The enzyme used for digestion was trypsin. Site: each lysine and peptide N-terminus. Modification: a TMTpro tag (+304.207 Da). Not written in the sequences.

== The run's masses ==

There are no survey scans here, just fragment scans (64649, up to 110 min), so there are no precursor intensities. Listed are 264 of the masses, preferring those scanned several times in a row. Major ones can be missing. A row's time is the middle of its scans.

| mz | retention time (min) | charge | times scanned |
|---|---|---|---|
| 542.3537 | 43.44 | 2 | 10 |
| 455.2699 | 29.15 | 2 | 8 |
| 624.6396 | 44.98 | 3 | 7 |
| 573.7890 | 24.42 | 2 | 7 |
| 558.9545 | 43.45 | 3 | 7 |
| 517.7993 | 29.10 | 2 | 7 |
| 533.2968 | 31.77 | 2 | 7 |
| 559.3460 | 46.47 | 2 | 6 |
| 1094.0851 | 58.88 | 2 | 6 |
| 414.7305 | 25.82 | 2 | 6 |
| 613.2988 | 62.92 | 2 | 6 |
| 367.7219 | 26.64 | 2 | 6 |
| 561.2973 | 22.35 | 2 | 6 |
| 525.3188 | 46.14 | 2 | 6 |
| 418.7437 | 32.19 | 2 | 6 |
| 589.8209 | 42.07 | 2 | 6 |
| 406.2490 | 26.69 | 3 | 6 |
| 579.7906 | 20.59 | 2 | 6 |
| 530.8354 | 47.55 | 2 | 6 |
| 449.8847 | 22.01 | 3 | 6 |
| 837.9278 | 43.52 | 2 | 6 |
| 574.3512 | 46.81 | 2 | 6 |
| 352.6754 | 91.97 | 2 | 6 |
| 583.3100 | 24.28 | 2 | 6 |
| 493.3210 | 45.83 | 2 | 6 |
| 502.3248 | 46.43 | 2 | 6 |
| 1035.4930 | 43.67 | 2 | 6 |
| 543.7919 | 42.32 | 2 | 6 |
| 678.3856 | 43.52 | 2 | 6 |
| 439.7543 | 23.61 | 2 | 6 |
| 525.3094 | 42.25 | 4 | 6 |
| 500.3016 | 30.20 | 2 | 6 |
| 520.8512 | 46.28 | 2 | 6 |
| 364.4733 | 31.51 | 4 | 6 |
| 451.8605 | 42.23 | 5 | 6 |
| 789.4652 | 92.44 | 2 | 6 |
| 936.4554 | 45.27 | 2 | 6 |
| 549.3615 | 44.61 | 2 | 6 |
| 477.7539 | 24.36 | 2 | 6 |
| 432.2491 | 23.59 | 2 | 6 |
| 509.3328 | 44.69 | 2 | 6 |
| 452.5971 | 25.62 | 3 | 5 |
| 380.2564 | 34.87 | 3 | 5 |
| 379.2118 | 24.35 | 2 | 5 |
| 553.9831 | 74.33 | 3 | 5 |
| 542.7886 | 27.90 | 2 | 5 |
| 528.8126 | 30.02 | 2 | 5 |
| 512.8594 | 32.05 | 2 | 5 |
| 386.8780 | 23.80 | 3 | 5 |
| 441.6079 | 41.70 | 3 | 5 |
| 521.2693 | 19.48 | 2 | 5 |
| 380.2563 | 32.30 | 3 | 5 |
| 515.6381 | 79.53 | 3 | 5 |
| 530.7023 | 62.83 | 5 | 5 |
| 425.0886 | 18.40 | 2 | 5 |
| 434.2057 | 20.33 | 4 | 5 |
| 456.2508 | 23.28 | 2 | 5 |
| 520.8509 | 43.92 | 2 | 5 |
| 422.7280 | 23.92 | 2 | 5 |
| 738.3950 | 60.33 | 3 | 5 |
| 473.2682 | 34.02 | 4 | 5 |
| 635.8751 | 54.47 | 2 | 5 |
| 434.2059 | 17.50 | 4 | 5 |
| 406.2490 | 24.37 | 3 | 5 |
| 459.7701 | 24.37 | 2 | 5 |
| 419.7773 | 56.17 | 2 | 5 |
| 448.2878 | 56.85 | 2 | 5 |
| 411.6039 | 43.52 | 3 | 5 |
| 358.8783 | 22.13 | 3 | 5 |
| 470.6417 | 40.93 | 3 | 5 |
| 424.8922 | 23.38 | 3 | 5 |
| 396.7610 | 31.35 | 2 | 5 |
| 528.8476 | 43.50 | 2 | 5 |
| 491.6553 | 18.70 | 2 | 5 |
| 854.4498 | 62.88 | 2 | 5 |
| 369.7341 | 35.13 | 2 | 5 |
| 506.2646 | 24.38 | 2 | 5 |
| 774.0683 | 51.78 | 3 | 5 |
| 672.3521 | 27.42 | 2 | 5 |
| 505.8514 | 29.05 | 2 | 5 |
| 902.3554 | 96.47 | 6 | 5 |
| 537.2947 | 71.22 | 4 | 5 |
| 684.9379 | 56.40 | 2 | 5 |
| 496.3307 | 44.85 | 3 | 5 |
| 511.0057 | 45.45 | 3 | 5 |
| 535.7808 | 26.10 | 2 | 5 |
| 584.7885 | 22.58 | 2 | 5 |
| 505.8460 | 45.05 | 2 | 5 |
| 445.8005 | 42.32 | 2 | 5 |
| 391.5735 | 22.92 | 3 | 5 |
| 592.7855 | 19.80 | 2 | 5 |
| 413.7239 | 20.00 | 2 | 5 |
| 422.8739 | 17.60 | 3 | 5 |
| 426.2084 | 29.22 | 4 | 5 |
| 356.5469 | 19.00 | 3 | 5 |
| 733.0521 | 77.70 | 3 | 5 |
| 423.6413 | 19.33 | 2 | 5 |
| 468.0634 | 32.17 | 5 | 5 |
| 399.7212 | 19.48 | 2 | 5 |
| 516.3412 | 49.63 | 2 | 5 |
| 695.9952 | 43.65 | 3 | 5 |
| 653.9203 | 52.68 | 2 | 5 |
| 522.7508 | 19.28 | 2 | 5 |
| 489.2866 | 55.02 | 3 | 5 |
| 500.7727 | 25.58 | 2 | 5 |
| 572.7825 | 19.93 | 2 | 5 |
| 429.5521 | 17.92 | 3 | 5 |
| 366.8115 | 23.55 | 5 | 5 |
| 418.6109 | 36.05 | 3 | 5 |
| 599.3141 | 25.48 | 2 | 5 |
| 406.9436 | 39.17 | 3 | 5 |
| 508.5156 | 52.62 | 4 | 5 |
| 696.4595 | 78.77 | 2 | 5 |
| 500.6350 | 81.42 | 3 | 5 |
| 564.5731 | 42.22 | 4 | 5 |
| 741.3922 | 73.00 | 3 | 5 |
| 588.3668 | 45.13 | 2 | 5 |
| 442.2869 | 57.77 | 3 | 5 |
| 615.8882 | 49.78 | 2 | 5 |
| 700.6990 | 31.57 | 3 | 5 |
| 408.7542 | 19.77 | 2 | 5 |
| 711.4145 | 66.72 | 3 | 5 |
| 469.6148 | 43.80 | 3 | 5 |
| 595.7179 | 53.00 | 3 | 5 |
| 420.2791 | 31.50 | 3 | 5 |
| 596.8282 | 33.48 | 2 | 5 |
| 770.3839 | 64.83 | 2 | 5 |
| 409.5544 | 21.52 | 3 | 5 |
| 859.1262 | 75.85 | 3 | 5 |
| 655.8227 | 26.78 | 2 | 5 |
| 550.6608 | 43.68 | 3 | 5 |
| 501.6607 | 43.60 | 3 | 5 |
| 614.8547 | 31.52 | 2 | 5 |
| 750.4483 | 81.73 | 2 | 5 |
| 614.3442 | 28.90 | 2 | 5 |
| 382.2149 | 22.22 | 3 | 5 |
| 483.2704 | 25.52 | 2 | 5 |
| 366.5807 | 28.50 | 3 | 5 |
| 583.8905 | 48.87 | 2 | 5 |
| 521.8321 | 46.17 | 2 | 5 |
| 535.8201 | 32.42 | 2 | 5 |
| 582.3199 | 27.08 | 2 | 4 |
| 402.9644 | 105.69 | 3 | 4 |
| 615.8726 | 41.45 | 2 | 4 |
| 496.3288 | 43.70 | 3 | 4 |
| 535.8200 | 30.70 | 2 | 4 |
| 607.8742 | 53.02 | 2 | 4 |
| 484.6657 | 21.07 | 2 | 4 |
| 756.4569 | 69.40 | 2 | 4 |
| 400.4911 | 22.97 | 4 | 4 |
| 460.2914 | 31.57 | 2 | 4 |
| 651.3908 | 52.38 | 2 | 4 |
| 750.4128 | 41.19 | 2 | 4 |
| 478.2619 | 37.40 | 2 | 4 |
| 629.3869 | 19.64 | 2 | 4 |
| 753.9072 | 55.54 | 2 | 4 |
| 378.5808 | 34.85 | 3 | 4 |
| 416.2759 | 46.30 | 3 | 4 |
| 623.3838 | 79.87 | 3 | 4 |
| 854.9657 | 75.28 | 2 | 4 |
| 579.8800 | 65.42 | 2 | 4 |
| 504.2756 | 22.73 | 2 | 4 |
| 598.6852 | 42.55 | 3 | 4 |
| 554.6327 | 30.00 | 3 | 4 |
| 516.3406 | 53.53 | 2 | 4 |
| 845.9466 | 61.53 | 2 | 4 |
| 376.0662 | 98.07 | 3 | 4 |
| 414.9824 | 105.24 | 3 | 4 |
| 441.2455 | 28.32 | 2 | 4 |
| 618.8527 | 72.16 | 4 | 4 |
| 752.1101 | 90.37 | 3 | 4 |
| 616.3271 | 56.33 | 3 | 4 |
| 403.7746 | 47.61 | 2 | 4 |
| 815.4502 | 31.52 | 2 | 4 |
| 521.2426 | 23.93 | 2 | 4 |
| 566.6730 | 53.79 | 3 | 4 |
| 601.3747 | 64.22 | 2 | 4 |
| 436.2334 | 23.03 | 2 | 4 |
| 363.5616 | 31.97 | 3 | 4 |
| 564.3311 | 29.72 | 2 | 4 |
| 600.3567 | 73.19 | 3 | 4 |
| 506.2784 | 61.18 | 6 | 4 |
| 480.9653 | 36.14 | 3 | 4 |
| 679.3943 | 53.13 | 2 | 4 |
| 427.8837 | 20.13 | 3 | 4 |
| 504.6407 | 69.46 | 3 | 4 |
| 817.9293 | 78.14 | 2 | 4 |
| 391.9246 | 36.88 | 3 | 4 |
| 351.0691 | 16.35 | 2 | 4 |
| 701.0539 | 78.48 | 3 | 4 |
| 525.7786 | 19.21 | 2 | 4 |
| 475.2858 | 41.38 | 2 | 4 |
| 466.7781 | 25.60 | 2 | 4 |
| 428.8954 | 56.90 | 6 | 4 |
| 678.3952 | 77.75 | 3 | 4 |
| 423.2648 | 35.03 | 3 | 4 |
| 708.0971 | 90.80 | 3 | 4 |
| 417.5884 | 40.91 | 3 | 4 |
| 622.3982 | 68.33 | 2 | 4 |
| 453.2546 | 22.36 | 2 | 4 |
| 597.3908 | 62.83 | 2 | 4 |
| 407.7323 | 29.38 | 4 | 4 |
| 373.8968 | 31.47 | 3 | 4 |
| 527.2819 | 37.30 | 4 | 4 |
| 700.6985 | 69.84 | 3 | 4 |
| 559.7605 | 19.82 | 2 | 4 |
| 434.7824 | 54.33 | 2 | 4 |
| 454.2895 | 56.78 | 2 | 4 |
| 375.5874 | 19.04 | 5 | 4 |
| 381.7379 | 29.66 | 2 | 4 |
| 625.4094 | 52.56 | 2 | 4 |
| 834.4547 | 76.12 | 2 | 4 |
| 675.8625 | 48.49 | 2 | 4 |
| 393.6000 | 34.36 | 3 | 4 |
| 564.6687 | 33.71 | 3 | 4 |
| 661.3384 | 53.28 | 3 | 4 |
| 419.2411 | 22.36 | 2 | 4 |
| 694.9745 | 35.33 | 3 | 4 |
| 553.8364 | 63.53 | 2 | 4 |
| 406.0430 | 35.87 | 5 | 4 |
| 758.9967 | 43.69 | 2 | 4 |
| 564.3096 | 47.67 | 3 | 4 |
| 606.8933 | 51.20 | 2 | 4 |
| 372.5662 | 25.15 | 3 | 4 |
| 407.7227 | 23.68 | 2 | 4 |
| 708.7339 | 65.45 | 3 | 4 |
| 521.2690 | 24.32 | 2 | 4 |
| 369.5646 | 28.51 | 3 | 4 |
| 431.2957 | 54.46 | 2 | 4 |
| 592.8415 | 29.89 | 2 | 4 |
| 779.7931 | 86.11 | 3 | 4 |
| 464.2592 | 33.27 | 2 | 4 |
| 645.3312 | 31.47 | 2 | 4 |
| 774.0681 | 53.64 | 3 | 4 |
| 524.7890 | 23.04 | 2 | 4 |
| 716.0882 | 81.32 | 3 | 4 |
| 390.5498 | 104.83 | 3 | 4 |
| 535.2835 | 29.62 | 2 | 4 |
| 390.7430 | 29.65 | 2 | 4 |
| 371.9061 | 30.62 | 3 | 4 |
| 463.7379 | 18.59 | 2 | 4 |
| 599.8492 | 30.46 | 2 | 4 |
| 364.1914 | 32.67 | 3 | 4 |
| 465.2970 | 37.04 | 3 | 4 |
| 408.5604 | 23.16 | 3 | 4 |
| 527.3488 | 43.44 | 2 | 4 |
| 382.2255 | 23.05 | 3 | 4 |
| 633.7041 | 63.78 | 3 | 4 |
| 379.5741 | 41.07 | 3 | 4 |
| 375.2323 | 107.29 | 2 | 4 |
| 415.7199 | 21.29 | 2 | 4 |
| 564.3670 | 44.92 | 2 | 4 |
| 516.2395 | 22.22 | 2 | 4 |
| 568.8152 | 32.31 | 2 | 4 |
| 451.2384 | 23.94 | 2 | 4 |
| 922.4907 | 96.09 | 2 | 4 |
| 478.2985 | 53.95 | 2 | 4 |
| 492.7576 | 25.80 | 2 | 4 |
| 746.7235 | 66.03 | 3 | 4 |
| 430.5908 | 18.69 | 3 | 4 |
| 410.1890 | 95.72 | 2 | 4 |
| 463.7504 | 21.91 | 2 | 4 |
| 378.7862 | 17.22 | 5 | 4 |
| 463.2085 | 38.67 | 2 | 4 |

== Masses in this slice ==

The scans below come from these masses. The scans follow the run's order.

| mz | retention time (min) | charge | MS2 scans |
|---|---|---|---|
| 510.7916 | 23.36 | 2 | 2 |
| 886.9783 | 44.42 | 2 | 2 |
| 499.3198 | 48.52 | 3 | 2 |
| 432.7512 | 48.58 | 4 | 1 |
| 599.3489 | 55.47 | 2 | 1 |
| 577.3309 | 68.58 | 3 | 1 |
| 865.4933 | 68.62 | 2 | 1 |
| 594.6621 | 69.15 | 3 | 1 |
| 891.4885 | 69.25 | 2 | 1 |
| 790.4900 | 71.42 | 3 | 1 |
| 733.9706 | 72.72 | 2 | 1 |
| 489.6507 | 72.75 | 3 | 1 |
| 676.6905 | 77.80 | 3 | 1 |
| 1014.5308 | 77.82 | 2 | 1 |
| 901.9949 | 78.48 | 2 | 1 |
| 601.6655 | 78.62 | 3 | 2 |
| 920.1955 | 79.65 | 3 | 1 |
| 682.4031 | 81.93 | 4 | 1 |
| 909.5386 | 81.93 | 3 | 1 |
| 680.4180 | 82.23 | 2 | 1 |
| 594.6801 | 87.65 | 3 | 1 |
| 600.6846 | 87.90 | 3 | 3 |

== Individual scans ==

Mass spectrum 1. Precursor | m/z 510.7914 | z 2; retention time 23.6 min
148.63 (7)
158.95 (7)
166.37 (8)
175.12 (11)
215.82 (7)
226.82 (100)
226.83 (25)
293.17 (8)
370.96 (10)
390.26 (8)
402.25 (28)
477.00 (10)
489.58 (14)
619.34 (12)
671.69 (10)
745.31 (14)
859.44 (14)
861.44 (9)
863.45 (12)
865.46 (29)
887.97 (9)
Ion assignments: -
Proposed peptide: unidentified

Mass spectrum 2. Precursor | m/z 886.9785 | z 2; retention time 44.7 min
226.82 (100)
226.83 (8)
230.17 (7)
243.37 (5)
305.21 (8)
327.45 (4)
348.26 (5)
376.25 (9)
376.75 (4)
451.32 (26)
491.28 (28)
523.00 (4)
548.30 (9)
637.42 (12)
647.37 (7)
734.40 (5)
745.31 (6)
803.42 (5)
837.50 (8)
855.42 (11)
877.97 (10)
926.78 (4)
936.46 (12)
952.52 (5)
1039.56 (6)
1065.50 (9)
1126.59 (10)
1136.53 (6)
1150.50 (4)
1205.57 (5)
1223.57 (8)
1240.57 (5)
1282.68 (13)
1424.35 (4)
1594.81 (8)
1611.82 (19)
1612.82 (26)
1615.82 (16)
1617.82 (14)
Ion assignments: -
Proposed peptide: none found

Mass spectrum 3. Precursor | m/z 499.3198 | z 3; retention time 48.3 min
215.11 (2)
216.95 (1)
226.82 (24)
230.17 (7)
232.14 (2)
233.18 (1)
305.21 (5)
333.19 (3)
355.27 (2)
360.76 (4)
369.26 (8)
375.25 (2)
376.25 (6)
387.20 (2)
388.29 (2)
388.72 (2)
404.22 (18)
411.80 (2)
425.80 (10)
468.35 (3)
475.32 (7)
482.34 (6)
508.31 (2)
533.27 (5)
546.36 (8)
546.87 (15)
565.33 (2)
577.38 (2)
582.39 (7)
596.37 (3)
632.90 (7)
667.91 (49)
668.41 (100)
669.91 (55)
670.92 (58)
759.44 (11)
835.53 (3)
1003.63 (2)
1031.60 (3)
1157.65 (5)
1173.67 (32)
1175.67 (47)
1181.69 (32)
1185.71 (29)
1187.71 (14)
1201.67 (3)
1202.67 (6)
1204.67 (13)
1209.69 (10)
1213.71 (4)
Ion assignments: 215.11: y2-NH3, 232.14: y2, 305.21: cleaved tag, 333.19: y3, 369.26: b1²⁺, 387.20: y4-NH3, 404.22: y4, 425.80: b2²⁺, 482.34: b3²⁺, 533.27: y5, 546.87: b4²⁺, 582.39: b5²⁺, 759.44: y7
Proposed peptide: KLIEATGR, fairly high, 90%

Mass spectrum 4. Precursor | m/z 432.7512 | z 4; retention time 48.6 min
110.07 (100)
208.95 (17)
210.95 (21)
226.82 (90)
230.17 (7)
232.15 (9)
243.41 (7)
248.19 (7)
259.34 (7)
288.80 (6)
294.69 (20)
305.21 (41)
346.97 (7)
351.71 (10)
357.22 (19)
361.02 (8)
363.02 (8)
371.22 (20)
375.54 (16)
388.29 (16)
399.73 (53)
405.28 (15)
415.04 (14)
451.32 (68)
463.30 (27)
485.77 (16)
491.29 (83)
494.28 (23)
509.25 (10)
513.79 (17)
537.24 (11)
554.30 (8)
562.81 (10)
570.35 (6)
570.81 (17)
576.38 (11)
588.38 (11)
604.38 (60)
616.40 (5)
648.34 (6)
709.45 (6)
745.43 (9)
Ion assignments: 110.07: imm(H), 294.69: y2²⁺, 305.21: cleaved tag, 351.71: y3²⁺, 371.22: b3²⁺, 375.54: y7³⁺, 399.73: b4²⁺, 451.32: y1, 463.30: a1, 485.77: y6-NH3²⁺, 491.29: b1, 494.28: y6²⁺, 513.79: b6²⁺, 554.30: y7-NH3²⁺, 562.81: y7²⁺, 570.81: b7²⁺, 576.38: a2, 588.38: y2, 604.38: b2
Proposed peptide: WIHGVENHK, high, 99%

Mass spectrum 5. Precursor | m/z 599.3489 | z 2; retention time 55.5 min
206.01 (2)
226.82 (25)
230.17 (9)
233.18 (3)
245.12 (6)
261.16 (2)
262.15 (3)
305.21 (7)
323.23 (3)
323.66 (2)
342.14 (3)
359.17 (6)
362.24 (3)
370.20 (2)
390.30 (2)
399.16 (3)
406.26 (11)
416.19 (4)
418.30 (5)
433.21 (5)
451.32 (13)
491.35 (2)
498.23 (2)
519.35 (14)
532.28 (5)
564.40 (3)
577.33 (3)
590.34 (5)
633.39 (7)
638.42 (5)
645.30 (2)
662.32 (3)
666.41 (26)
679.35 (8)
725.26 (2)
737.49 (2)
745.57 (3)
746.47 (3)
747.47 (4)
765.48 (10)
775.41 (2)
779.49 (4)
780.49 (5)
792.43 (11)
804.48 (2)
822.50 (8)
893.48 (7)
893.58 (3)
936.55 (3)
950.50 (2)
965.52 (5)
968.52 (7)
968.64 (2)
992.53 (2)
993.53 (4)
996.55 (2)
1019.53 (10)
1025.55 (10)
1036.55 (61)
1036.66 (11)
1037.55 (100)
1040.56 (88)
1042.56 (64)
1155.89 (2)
Ion assignments: 245.12: y2-NH3, 262.15: y2, 305.21: cleaved tag, 359.17: y3-NH3, 406.26: b1, 416.19: y4-NH3, 433.21: y4, 491.35: a2, 519.35: b2, 532.28: y5, 590.34: precursor-H2O²⁺, 638.42: a3, 662.32: y6-NH3, 666.41: b3, 679.35: y6, 747.47: b4-H2O, 765.48: b4, 775.41: y7-NH3, 792.43: y7, 822.50: b5, 936.55: b6
Proposed peptide: TLFVGNSR, high, 99%

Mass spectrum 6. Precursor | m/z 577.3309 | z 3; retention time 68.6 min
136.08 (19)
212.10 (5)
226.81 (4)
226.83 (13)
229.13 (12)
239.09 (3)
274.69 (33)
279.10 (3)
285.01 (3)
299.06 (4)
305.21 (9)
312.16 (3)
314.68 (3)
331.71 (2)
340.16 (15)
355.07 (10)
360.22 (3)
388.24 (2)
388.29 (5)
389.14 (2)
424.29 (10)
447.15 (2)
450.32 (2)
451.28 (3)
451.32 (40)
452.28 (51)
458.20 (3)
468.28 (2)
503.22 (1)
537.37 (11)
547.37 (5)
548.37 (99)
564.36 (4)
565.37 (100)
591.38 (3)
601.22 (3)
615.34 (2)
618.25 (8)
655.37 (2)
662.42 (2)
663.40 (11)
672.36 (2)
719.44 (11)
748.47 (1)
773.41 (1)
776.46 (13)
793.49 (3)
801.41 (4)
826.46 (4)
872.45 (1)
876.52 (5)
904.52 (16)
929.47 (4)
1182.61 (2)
Ion assignments: 136.08: imm(Y), 212.10: internal-PGG, 274.69: y2²⁺, 279.10: internal-YD, 305.21: cleaved tag, 340.16: internal-PGGQ, 424.29: a1, 451.32: y1, 452.28: b1, 503.22: internal-PGGQY, 537.37: a2, 548.37: y2, 565.37: b2, 618.25: internal-PGGQYD, 662.42: b3, 663.40: y3, 719.44: b4, 748.47: a5, 776.46: b5, 826.46: y4, 876.52: a6, 904.52: b6, 1182.61: b8
Proposed peptide: FLPGGQYDPK, high, 99%

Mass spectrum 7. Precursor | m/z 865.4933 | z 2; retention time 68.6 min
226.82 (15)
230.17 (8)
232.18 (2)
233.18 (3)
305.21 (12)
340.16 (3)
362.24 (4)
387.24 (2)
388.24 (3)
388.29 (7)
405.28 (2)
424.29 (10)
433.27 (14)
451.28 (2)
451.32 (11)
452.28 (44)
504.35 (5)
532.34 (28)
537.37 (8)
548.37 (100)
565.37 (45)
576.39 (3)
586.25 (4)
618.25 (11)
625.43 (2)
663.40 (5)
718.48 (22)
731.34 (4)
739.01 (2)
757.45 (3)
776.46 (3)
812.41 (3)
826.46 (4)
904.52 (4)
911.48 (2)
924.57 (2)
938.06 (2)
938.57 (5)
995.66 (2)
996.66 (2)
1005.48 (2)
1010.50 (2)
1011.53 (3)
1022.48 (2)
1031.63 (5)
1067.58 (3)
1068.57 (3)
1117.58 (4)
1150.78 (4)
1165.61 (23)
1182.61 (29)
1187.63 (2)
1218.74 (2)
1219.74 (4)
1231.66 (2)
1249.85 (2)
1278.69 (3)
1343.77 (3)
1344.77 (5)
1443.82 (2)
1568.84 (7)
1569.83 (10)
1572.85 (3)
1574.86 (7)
The same neutral mass as scan 6, in a different charge state and at about the same time. Recurring here: that scan's b2, b5, b6, b8, y1, y2, y3 and y4.
Ion assignments: 305.21: cleaved tag, 340.16: internal-PGGQ, 424.29: a1, 451.32: y1, 452.28: b1, 537.37: a2, 548.37: y2, 565.37: b2, 618.25: internal-PGGQYD, 663.40: y3, 776.46: b5, 826.46: y4, 904.52: b6, 1011.53: y6, 1067.58: b7, 1068.57: y7, 1165.61: y8, 1182.61: b8, 1278.69: y9
Proposed peptide: FLPGGQYDPK, high, 99%

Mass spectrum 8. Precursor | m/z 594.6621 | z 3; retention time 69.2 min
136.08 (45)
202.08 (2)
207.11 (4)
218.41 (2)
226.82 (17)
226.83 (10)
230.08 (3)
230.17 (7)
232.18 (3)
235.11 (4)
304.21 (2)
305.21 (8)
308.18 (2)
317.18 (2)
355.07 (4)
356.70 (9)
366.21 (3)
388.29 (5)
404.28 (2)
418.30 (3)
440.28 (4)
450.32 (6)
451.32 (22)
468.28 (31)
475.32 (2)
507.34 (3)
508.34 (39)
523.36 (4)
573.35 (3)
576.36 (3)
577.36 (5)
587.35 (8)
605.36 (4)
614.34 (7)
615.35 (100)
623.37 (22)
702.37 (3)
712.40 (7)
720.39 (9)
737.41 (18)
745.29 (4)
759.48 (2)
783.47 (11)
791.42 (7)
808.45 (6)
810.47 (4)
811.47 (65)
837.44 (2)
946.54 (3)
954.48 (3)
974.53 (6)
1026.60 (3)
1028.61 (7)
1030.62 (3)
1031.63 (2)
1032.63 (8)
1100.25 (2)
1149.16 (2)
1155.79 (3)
Ion assignments: 136.08: imm(Y), 202.08: internal-ND-CO, 207.11: internal-YA-CO, 230.08: internal-ND, 235.11: internal-YA, 305.21: cleaved tag, 440.28: a1, 451.32: y1, 468.28: b1, 508.34: y2, 587.35: a2, 605.36: y3-H2O, 615.35: b2, 623.37: y3, 712.40: b3, 720.39: y4-NH3, 737.41: y4, 783.47: a4, 791.42: y5-NH3, 808.45: y5, 811.47: b4, 946.54: a5, 954.48: y6-NH3, 974.53: b5
Proposed peptide: YFPVYANDGK, high, 99%

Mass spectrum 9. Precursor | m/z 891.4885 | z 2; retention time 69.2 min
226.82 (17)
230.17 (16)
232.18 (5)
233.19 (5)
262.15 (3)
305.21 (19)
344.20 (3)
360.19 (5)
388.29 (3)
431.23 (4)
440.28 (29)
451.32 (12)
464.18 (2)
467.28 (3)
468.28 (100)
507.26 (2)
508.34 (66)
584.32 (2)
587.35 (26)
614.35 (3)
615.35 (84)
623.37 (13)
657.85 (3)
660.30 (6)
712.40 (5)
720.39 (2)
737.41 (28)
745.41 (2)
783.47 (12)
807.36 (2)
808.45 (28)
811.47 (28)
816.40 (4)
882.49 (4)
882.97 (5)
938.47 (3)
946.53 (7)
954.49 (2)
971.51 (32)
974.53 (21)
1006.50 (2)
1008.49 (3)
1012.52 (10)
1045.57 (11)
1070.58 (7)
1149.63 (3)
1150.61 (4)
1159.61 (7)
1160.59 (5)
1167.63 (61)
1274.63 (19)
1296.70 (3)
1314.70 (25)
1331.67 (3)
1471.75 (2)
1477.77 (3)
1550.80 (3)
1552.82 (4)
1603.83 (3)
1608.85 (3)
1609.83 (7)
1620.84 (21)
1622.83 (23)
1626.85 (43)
The same neutral mass as scan 8, at another charge and at about the same time. The peaks in common include that scan's b3, b4, b5, y1, y2, y3, y4 and y5.
Ion assignments: 305.21: cleaved tag, 344.20: internal-FPV, 360.19: internal-PVY, 431.23: internal-PVYA, 440.28: a1, 451.32: y1, 464.18: internal-YAND, 468.28: b1, 507.26: internal-FPVY, 508.34: y2, 584.32: y8²⁺, 587.35: a2, 615.35: b2, 623.37: y3, 657.85: y9²⁺, 660.30: internal-PVYAND, 712.40: b3, 720.39: y4-NH3, 737.41: y4, 783.47: a4, 808.45: y5, 811.47: b4, 882.49: precursor-H2O²⁺, 882.97: precursor-NH3²⁺, 946.53: a5, 954.49: y6-NH3, 971.51: y6, 974.53: b5, 1045.57: b6, 1070.58: y7, 1149.63: y8-H2O, 1150.61: y8-NH3, 1159.61: b7, 1167.63: y8, 1274.63: b8, 1296.70: y9-H2O, 1314.70: y9, 1331.67: b9
Proposed peptide: YFPVYANDGK, high, 99%

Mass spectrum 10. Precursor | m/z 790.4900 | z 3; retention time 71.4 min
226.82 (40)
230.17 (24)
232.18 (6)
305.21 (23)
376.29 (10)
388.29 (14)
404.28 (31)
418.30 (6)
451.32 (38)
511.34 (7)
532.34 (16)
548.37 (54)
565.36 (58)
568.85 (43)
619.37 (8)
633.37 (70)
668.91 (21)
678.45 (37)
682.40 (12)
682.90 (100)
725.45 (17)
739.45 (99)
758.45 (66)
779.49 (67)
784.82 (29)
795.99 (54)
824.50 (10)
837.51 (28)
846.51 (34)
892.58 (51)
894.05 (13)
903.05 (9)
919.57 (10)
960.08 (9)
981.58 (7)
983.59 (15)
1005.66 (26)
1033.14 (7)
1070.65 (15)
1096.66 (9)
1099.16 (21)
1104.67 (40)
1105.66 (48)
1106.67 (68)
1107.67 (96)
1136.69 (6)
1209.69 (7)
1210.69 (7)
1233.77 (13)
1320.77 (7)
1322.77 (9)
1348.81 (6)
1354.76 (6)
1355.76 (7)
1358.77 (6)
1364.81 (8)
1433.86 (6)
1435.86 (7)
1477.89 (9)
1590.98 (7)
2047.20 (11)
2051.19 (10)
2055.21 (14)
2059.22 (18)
Ion assignments: 305.21: cleaved tag, 376.29: a1, 404.28: b1, 451.32: y1, 511.34: b4²⁺, 532.34: b2, 565.36: y2, 568.85: b5²⁺, 633.37: b6²⁺, 678.45: y3, 682.90: b7²⁺, 739.45: b8²⁺, 779.49: y4, 784.82: precursor-NH3³⁺, 795.99: b9²⁺, 837.51: b10-H2O²⁺, 846.51: b10²⁺, 892.58: y5, 894.05: b11-H2O²⁺, 903.05: b11²⁺, 919.57: y11²⁺, 960.08: b12²⁺, 983.59: y12²⁺, 1005.66: y6, 1136.69: b5, 1233.77: y8, 1348.81: y9, 1364.81: b7, 1477.89: b8, 1590.98: b9
Proposed peptide: VQGKDEVILTLNK, high, 99%

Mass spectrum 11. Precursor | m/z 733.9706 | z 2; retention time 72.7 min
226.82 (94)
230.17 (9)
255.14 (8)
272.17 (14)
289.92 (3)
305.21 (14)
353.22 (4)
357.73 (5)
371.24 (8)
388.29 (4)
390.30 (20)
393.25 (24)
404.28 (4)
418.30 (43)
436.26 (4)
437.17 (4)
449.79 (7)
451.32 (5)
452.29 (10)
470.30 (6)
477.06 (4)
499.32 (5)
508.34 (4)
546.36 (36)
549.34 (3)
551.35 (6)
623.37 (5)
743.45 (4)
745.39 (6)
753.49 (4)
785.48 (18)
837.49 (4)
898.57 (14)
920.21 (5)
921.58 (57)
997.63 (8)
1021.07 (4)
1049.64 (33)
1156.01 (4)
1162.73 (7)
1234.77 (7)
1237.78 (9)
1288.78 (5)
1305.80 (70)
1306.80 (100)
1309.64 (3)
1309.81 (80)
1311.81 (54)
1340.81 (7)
Ion assignments: 255.14: y2-NH3, 272.17: y2, 305.21: cleaved tag, 353.22: internal-PAAI, 371.24: y3, 390.30: a1, 418.30: b1, 452.29: internal-PAAIV, 470.30: y4, 546.36: b2, 551.35: internal-PAAIVV, 753.49: y7, 785.48: b5, 898.57: b6, 921.58: y9, 997.63: b7, 1049.64: y10
Proposed peptide: IQPAAIVVVPR, high, 99%

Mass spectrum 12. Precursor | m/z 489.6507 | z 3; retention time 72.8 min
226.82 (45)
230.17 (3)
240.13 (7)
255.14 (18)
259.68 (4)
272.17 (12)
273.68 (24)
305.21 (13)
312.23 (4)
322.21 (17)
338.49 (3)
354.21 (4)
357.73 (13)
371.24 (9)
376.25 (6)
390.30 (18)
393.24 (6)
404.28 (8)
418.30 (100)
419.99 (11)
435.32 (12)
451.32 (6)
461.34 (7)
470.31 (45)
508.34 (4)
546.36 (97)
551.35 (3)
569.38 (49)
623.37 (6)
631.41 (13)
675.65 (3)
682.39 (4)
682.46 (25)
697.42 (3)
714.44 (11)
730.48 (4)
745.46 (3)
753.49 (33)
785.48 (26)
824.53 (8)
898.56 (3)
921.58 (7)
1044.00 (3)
The same neutral mass as scan 11, at another charge and at about the same time. Shared peaks include scan 11's b2, b5, b6, y2, y3, y4, y7 and y9.
Ion assignments: 240.13: internal-PAA, 255.14: y2-NH3, 272.17: y2, 305.21: cleaved tag, 312.23: internal-IVV, 354.21: y3-NH3, 371.24: y3, 390.30: a1, 418.30: b1, 470.31: y4, 546.36: b2, 569.38: y5, 682.46: y6, 697.42: b4-NH3, 714.44: b4, 753.49: y7, 785.48: b5, 824.53: y8, 898.56: b6, 921.58: y9
Proposed peptide: IQPAAIVVVPR, high, 99%

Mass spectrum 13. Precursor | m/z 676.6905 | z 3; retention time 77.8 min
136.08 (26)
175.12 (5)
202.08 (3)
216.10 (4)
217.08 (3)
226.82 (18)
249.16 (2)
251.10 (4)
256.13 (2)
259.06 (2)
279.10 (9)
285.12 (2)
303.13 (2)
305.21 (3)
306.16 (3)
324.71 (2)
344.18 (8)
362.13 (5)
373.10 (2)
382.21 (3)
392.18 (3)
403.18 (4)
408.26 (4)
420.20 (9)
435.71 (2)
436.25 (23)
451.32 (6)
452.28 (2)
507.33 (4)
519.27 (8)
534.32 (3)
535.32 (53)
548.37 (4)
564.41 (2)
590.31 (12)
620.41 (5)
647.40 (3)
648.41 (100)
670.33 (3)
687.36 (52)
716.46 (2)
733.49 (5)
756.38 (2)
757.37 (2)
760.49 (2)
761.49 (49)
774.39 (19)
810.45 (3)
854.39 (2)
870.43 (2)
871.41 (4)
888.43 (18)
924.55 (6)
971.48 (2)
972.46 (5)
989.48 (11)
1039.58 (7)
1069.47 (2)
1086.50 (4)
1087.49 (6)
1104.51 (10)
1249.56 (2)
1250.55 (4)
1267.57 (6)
Ion assignments: 136.08: imm(Y), 175.12: y1, 202.08: internal-NS, 216.10: internal-TN, 217.08: internal-DT, 251.10: internal-YD-CO, 256.13: internal-SPA, 279.10: internal-YD, 285.12: internal-TNS-H2O, 303.13: internal-TNS, 305.21: cleaved tag, 306.16: y2, 344.18: y6²⁺, 382.21: internal-PAVN, 392.18: internal-IYD, 403.18: y3-NH3, 408.26: a1, 420.20: y3, 435.71: y8-H2O²⁺, 436.25: b1, 507.33: a2, 519.27: y4, 535.32: b2, 590.31: y5, 620.41: a3, 648.41: b3, 670.33: y6-NH3, 687.36: y6, 733.49: a4, 756.38: y7-H2O, 757.37: y7-NH3, 761.49: b4, 774.39: y7, 870.43: y8-H2O, 871.41: y8-NH3, 888.43: y8, 924.55: b5, 971.48: y9-H2O, 972.46: y9-NH3, 989.48: y9, 1039.58: b6, 1086.50: y10-H2O, 1087.49: y10-NH3, 1104.51: y10, 1249.56: y11-H2O, 1250.55: y11-NH3, 1267.57: y11
Proposed peptide: MVLIYDTNSPAVNMR, high, 99%

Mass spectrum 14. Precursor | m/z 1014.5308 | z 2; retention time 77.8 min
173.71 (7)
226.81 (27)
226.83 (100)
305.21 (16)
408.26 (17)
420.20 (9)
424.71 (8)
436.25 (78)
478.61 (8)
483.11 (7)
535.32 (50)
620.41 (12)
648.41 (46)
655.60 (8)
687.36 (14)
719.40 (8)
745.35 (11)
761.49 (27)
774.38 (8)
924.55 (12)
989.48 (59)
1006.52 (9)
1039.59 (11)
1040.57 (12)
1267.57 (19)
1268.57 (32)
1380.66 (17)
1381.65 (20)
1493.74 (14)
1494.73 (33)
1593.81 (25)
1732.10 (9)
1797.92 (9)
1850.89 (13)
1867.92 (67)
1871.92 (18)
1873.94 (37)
The same neutral mass as scan 13, at another charge and at about the same time. The peaks in common include that scan's b4, b5, b6, y3, y6, y7, y9 and y11.
Ion assignments: 305.21: cleaved tag, 408.26: a1, 420.20: y3, 436.25: b1, 535.32: b2, 620.41: a3, 648.41: b3, 687.36: y6, 761.49: b4, 774.38: y7, 924.55: b5, 989.48: y9, 1039.59: b6, 1267.57: y11, 1380.66: y12, 1381.65: y12 13C, 1493.74: y13
Proposed peptide: MVLIYDTNSPAVNMR, high, 99%

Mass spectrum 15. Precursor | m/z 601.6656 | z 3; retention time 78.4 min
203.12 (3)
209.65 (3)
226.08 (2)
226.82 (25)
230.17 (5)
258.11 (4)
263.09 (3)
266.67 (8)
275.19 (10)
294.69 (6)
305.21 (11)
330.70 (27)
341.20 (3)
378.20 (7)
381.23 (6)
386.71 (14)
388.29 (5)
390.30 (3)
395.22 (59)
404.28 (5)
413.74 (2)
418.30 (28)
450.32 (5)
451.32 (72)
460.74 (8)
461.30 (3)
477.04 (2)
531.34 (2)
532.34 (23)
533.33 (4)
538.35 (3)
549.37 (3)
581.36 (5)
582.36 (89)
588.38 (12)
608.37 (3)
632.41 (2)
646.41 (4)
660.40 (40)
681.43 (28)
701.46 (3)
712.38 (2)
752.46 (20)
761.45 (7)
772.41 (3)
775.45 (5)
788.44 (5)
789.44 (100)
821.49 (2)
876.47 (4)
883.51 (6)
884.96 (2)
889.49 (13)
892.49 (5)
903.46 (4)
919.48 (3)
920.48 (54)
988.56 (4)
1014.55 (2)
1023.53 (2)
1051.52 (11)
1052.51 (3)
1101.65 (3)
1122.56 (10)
Ion assignments: 258.11: internal-QE, 263.09: internal-MM, 305.21: cleaved tag, 390.30: a1, 418.30: b1, 451.32: y1, 532.34: b2, 582.36: y2, 632.41: a3, 660.40: b3, 681.43: y3, 752.46: y4, 761.45: a4, 772.41: b4-NH3, 789.44: b4, 883.51: y5, 892.49: a5, 903.46: b5-NH3, 920.48: b5, 1014.55: y6, 1023.53: a6, 1051.52: b6, 1122.56: b7
Proposed peptide: LNQEMMAVMK, high, 99%
Probable co-eluting peptide: VELENVLLHK [z=3] - 533.33: b2, 588.38: y2, 646.41: b3, 701.46: y3, 775.45: b4, 889.49: b5, 988.56: b6, 1101.65: b7

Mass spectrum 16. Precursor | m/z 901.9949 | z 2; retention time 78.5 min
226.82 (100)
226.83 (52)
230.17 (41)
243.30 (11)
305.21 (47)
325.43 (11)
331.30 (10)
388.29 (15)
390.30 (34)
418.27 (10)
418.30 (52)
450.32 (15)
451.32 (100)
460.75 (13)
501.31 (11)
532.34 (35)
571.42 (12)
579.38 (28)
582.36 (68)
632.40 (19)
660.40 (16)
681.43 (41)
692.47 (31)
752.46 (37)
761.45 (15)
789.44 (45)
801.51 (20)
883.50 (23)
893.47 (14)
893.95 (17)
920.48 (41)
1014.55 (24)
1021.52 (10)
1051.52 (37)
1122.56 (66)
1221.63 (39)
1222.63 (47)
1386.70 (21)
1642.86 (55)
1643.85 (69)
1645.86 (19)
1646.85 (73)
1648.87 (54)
Same neutral mass as scan 15, in a different charge state and at about the same time. The peaks in common include that scan's b6, b7, y1, y2, y3, y4, y5 and y6.
Ion assignments: 305.21: cleaved tag, 390.30: a1, 418.30: b1, 451.32: y1, 532.34: b2, 582.36: y2, 632.40: a3, 660.40: b3, 681.43: y3, 752.46: y4, 761.45: a4, 789.44: b4, 883.50: y5, 893.47: precursor-NH3²⁺, 920.48: b5, 1014.55: y6, 1051.52: b6, 1122.56: b7, 1221.63: b8, 1222.63: b8 13C
Proposed peptide: LNQEMMAVMK, high, 99%

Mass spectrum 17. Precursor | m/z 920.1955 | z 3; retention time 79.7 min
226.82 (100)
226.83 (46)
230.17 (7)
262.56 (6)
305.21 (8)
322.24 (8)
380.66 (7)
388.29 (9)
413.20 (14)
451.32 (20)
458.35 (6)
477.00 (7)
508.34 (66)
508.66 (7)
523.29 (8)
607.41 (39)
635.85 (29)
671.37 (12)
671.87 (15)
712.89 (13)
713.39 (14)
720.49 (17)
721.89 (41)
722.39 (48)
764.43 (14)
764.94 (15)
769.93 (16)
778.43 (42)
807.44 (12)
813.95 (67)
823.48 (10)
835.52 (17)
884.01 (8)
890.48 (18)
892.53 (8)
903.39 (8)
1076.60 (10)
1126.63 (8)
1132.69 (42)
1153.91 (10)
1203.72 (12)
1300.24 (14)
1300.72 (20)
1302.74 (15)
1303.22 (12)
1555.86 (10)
Ion assignments: 305.21: cleaved tag, 413.20: internal-PSLD, 451.32: y1, 508.34: y2, 523.29: b1, 607.41: y3, 635.85: b5²⁺, 671.37: b6²⁺, 671.87: b6²⁺ 13C, 712.89: b7-H2O²⁺, 713.39: b7-NH3²⁺, 720.49: y4, 721.89: b7²⁺, 722.39: b7²⁺ 13C, 778.43: b8²⁺, 813.95: b9²⁺, 835.52: y5, 1076.60: b14²⁺, 1132.69: y8, 1203.72: y9, 1555.86: b8
Proposed peptide: W[Dioxidation]KEGEATLAPSLDLVGK, fairly high, 90%

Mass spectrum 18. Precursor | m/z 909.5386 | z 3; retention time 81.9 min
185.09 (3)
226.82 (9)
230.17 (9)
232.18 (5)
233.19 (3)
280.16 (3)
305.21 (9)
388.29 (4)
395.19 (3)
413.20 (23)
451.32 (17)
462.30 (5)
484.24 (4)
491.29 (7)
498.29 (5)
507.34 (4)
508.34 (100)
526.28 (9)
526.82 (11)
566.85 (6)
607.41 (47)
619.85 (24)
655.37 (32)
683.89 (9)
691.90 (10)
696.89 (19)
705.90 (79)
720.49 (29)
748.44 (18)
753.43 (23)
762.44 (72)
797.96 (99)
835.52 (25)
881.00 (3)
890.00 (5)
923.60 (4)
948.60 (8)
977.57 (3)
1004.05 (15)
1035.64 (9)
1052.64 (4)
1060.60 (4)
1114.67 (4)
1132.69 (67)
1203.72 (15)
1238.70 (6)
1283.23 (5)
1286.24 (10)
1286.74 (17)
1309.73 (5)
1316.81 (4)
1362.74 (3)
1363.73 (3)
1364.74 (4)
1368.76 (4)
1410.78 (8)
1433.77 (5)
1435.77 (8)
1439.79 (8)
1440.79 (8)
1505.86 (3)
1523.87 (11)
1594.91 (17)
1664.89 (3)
Relative to scan 17, this peptide measures about 31.97 Da lighter. Recurring here: scan 17's y1, y2, y3, y4, y5, y8 and y9. Shifted by that mass, divided by the ion's charge: scan 17's b5²⁺ to 619.85, b6²⁺ to 655.37, b7²⁺ to 705.90, b8 to 1523.87, b8²⁺ to 762.44.
Ion assignments: 185.09: internal-PS, 305.21: cleaved tag, 413.20: internal-PSLD, 451.32: y1, 462.30: b2²⁺, 491.29: b1, 508.34: y2, 526.28: internal-PSLDL, 526.82: b3²⁺, 566.85: y8²⁺, 607.41: y3, 619.85: b5²⁺, 655.37: b6²⁺, 696.89: b7-H2O²⁺, 705.90: b7²⁺, 720.49: y4, 753.43: b8-H2O²⁺, 762.44: b8²⁺, 797.96: b9²⁺, 835.52: y5, 881.00: b11-H2O²⁺, 890.00: b11²⁺, 923.60: b2, 948.60: y6, 1004.05: b13²⁺, 1035.64: y7, 1052.64: b3, 1060.60: b14²⁺, 1114.67: y8-H2O, 1132.69: y8, 1203.72: y9, 1238.70: b5, 1309.73: b6, 1316.81: y10, 1410.78: b7, 1505.86: b8-H2O, 1523.87: b8, 1594.91: b9
Proposed peptide: WKEGEATLAPSLDLVGK, high, 99%

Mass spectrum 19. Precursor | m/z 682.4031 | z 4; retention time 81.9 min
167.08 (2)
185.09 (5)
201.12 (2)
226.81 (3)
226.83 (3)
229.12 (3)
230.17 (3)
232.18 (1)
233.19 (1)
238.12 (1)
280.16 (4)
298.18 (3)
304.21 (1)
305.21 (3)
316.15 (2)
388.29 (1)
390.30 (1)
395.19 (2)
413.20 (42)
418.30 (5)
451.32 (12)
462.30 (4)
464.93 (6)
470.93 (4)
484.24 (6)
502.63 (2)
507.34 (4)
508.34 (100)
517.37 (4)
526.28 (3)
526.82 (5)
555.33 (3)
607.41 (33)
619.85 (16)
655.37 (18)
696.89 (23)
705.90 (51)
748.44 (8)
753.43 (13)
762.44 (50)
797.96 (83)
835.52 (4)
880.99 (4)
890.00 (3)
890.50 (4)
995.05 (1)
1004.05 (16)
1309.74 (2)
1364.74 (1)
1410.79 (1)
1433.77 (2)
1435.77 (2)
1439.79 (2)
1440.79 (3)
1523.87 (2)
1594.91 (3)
The same neutral mass as scan 18, in a different charge state and at about the same time. The peaks in common include that scan's b9, b9²⁺, b11²⁺, b13²⁺, y1, y2, y3 and y5.
Ion assignments: 167.08: internal-PS-H2O, 185.09: internal-PS, 201.12: internal-SL, 229.12: internal-LD, 280.16: internal-PSL-H2O, 298.18: internal-PSL, 304.21: y3²⁺, 305.21: cleaved tag, 316.15: internal-SLD, 413.20: internal-PSLD, 451.32: y1, 462.30: b2²⁺, 508.34: y2, 526.28: internal-PSLDL, 526.82: b3²⁺, 555.33: b4²⁺, 607.41: y3, 619.85: b5²⁺, 655.37: b6²⁺, 696.89: b7-H2O²⁺, 705.90: b7²⁺, 753.43: b8-H2O²⁺, 762.44: b8²⁺, 797.96: b9²⁺, 835.52: y5, 880.99: b11-H2O²⁺, 890.00: b11²⁺, 890.50: b11²⁺ 13C, 995.05: b13-H2O²⁺, 1004.05: b13²⁺, 1309.74: b6, 1410.79: b7, 1523.87: b8, 1594.91: b9
Proposed peptide: WKEGEATLAPSLDLVGK, high, 99%

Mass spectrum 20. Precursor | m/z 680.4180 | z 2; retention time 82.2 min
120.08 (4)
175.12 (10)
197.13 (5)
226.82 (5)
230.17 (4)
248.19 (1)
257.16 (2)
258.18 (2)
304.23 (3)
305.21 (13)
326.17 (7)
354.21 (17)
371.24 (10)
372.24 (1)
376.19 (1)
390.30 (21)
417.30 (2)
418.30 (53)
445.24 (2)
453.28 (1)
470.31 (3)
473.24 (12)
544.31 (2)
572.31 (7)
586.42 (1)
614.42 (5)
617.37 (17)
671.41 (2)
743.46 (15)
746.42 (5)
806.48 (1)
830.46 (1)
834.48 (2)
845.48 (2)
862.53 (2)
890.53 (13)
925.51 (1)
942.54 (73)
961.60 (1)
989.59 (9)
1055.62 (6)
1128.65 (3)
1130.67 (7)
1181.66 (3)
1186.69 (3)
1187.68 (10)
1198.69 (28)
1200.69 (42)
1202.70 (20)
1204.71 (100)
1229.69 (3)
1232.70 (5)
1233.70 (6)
Ion assignments: 120.08: imm(F), 175.12: y1, 197.13: internal-PV, 257.16: y2-NH3, 305.21: cleaved tag, 326.17: internal-PVE, 354.21: y3-NH3, 371.24: y3, 376.19: internal-VEF, 390.30: a1, 418.30: b1, 453.28: y4-NH3, 470.31: y4, 473.24: internal-PVEF, 572.31: internal-PVEFV, 586.42: a3, 614.42: b3, 617.37: y5, 671.41: precursor-H2O²⁺, 743.46: b4, 746.42: y6, 845.48: y7, 862.53: a5, 890.53: b5, 925.51: y8-NH3, 942.54: y8, 961.60: a6, 989.59: b6
Proposed peptide: LPVEFVPVR, high, 99%

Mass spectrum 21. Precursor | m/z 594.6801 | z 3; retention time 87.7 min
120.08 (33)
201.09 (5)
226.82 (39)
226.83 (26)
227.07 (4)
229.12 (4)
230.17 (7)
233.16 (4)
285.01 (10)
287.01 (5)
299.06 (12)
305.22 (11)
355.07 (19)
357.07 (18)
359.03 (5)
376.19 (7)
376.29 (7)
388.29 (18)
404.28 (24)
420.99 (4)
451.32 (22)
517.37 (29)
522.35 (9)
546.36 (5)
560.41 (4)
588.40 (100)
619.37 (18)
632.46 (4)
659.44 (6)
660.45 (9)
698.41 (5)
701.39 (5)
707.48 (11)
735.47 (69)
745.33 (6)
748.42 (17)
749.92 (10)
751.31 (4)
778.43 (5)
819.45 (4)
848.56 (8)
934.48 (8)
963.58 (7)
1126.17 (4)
Ion assignments: 120.08: imm(F), 201.09: internal-AE, 227.07: internal-ED[Dehydrated], 229.12: internal-LD, 305.22: cleaved tag, 376.19: internal-FLD, 376.29: a1, 404.28: b1, 451.32: y1, 517.37: b2, 522.35: y2, 560.41: a3, 588.40: b3, 619.37: y3, 707.48: a4, 735.47: b4, 748.42: y4, 819.45: y5, 848.56: b5, 934.48: y6, 963.58: b6
Proposed peptide: VLAFLDAED[Dehydrated]AK, fairly high, 90%

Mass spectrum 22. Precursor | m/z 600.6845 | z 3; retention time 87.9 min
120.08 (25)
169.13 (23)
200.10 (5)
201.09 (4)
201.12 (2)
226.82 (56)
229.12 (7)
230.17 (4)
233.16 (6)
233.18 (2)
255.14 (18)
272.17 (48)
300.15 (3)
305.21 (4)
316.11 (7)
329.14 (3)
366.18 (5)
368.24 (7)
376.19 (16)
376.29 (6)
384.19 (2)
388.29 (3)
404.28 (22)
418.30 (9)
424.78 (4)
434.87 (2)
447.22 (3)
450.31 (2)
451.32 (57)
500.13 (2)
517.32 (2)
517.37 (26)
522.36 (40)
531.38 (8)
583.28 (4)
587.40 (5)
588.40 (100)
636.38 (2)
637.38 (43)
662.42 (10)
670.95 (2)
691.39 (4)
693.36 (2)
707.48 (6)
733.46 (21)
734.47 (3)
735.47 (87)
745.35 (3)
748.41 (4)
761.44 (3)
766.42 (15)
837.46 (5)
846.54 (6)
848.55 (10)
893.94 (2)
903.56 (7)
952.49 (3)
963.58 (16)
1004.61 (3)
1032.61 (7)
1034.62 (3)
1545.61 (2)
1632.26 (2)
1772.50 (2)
Relative to scan 21, this peptide measures about 18.01 Da heavier. Shared peaks include scan 21's b1, b2, b3, b4, b5, b6, y1 and y2. Moved by the same mass: scan 21's y3 to 637.38, y4 to 766.42, y5 to 837.46, y6 to 952.49.
Ion assignments: 120.08: imm(F), 201.09: internal-AE, 201.12: internal-LD-CO, 229.12: internal-LD, 300.15: internal-LDA, 305.21: cleaved tag, 316.11: internal-DAE, 376.19: internal-FLD, 376.29: a1, 404.28: b1, 447.22: internal-AFLD, 451.32: y1, 517.37: b2, 522.36: y2, 588.40: b3, 637.38: y3, 707.48: a4, 735.47: b4, 748.41: y4-H2O, 766.42: y4, 837.46: y5, 848.55: b5, 952.49: y6, 963.58: b6, 1034.62: b7
Proposed peptide: VLAFLDAEDAK, high, 99%

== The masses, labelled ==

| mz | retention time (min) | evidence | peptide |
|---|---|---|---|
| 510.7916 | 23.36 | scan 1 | not assigned |
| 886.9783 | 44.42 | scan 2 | not assigned |
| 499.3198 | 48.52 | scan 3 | KLIEATGR |
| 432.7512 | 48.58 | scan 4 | WIHGVENHK |
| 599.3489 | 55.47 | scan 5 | TLFVGNSR |
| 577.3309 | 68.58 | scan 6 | FLPGGQYDPK |
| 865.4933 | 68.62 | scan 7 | FLPGGQYDPK |
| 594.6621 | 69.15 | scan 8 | YFPVYANDGK |
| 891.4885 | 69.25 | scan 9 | YFPVYANDGK |
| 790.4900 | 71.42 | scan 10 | VQGKDEVILTLNK |
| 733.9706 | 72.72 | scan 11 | IQPAAIVVVPR |
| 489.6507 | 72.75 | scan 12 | IQPAAIVVVPR |
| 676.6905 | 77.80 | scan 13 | MVLIYDTNSPAVNMR |
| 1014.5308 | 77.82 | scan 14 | MVLIYDTNSPAVNMR |
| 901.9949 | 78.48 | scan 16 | LNQEMMAVMK |
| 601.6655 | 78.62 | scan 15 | LNQEMMAVMK |
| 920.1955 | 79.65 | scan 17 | W[Dioxidation]KEGEATLAPSLDLVGK |
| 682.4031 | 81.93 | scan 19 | WKEGEATLAPSLDLVGK |
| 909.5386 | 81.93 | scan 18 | WKEGEATLAPSLDLVGK |
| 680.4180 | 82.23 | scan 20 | LPVEFVPVR |
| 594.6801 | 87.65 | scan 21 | VLAFLDAED[Dehydrated]AK |
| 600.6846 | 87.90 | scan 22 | VLAFLDAEDAK |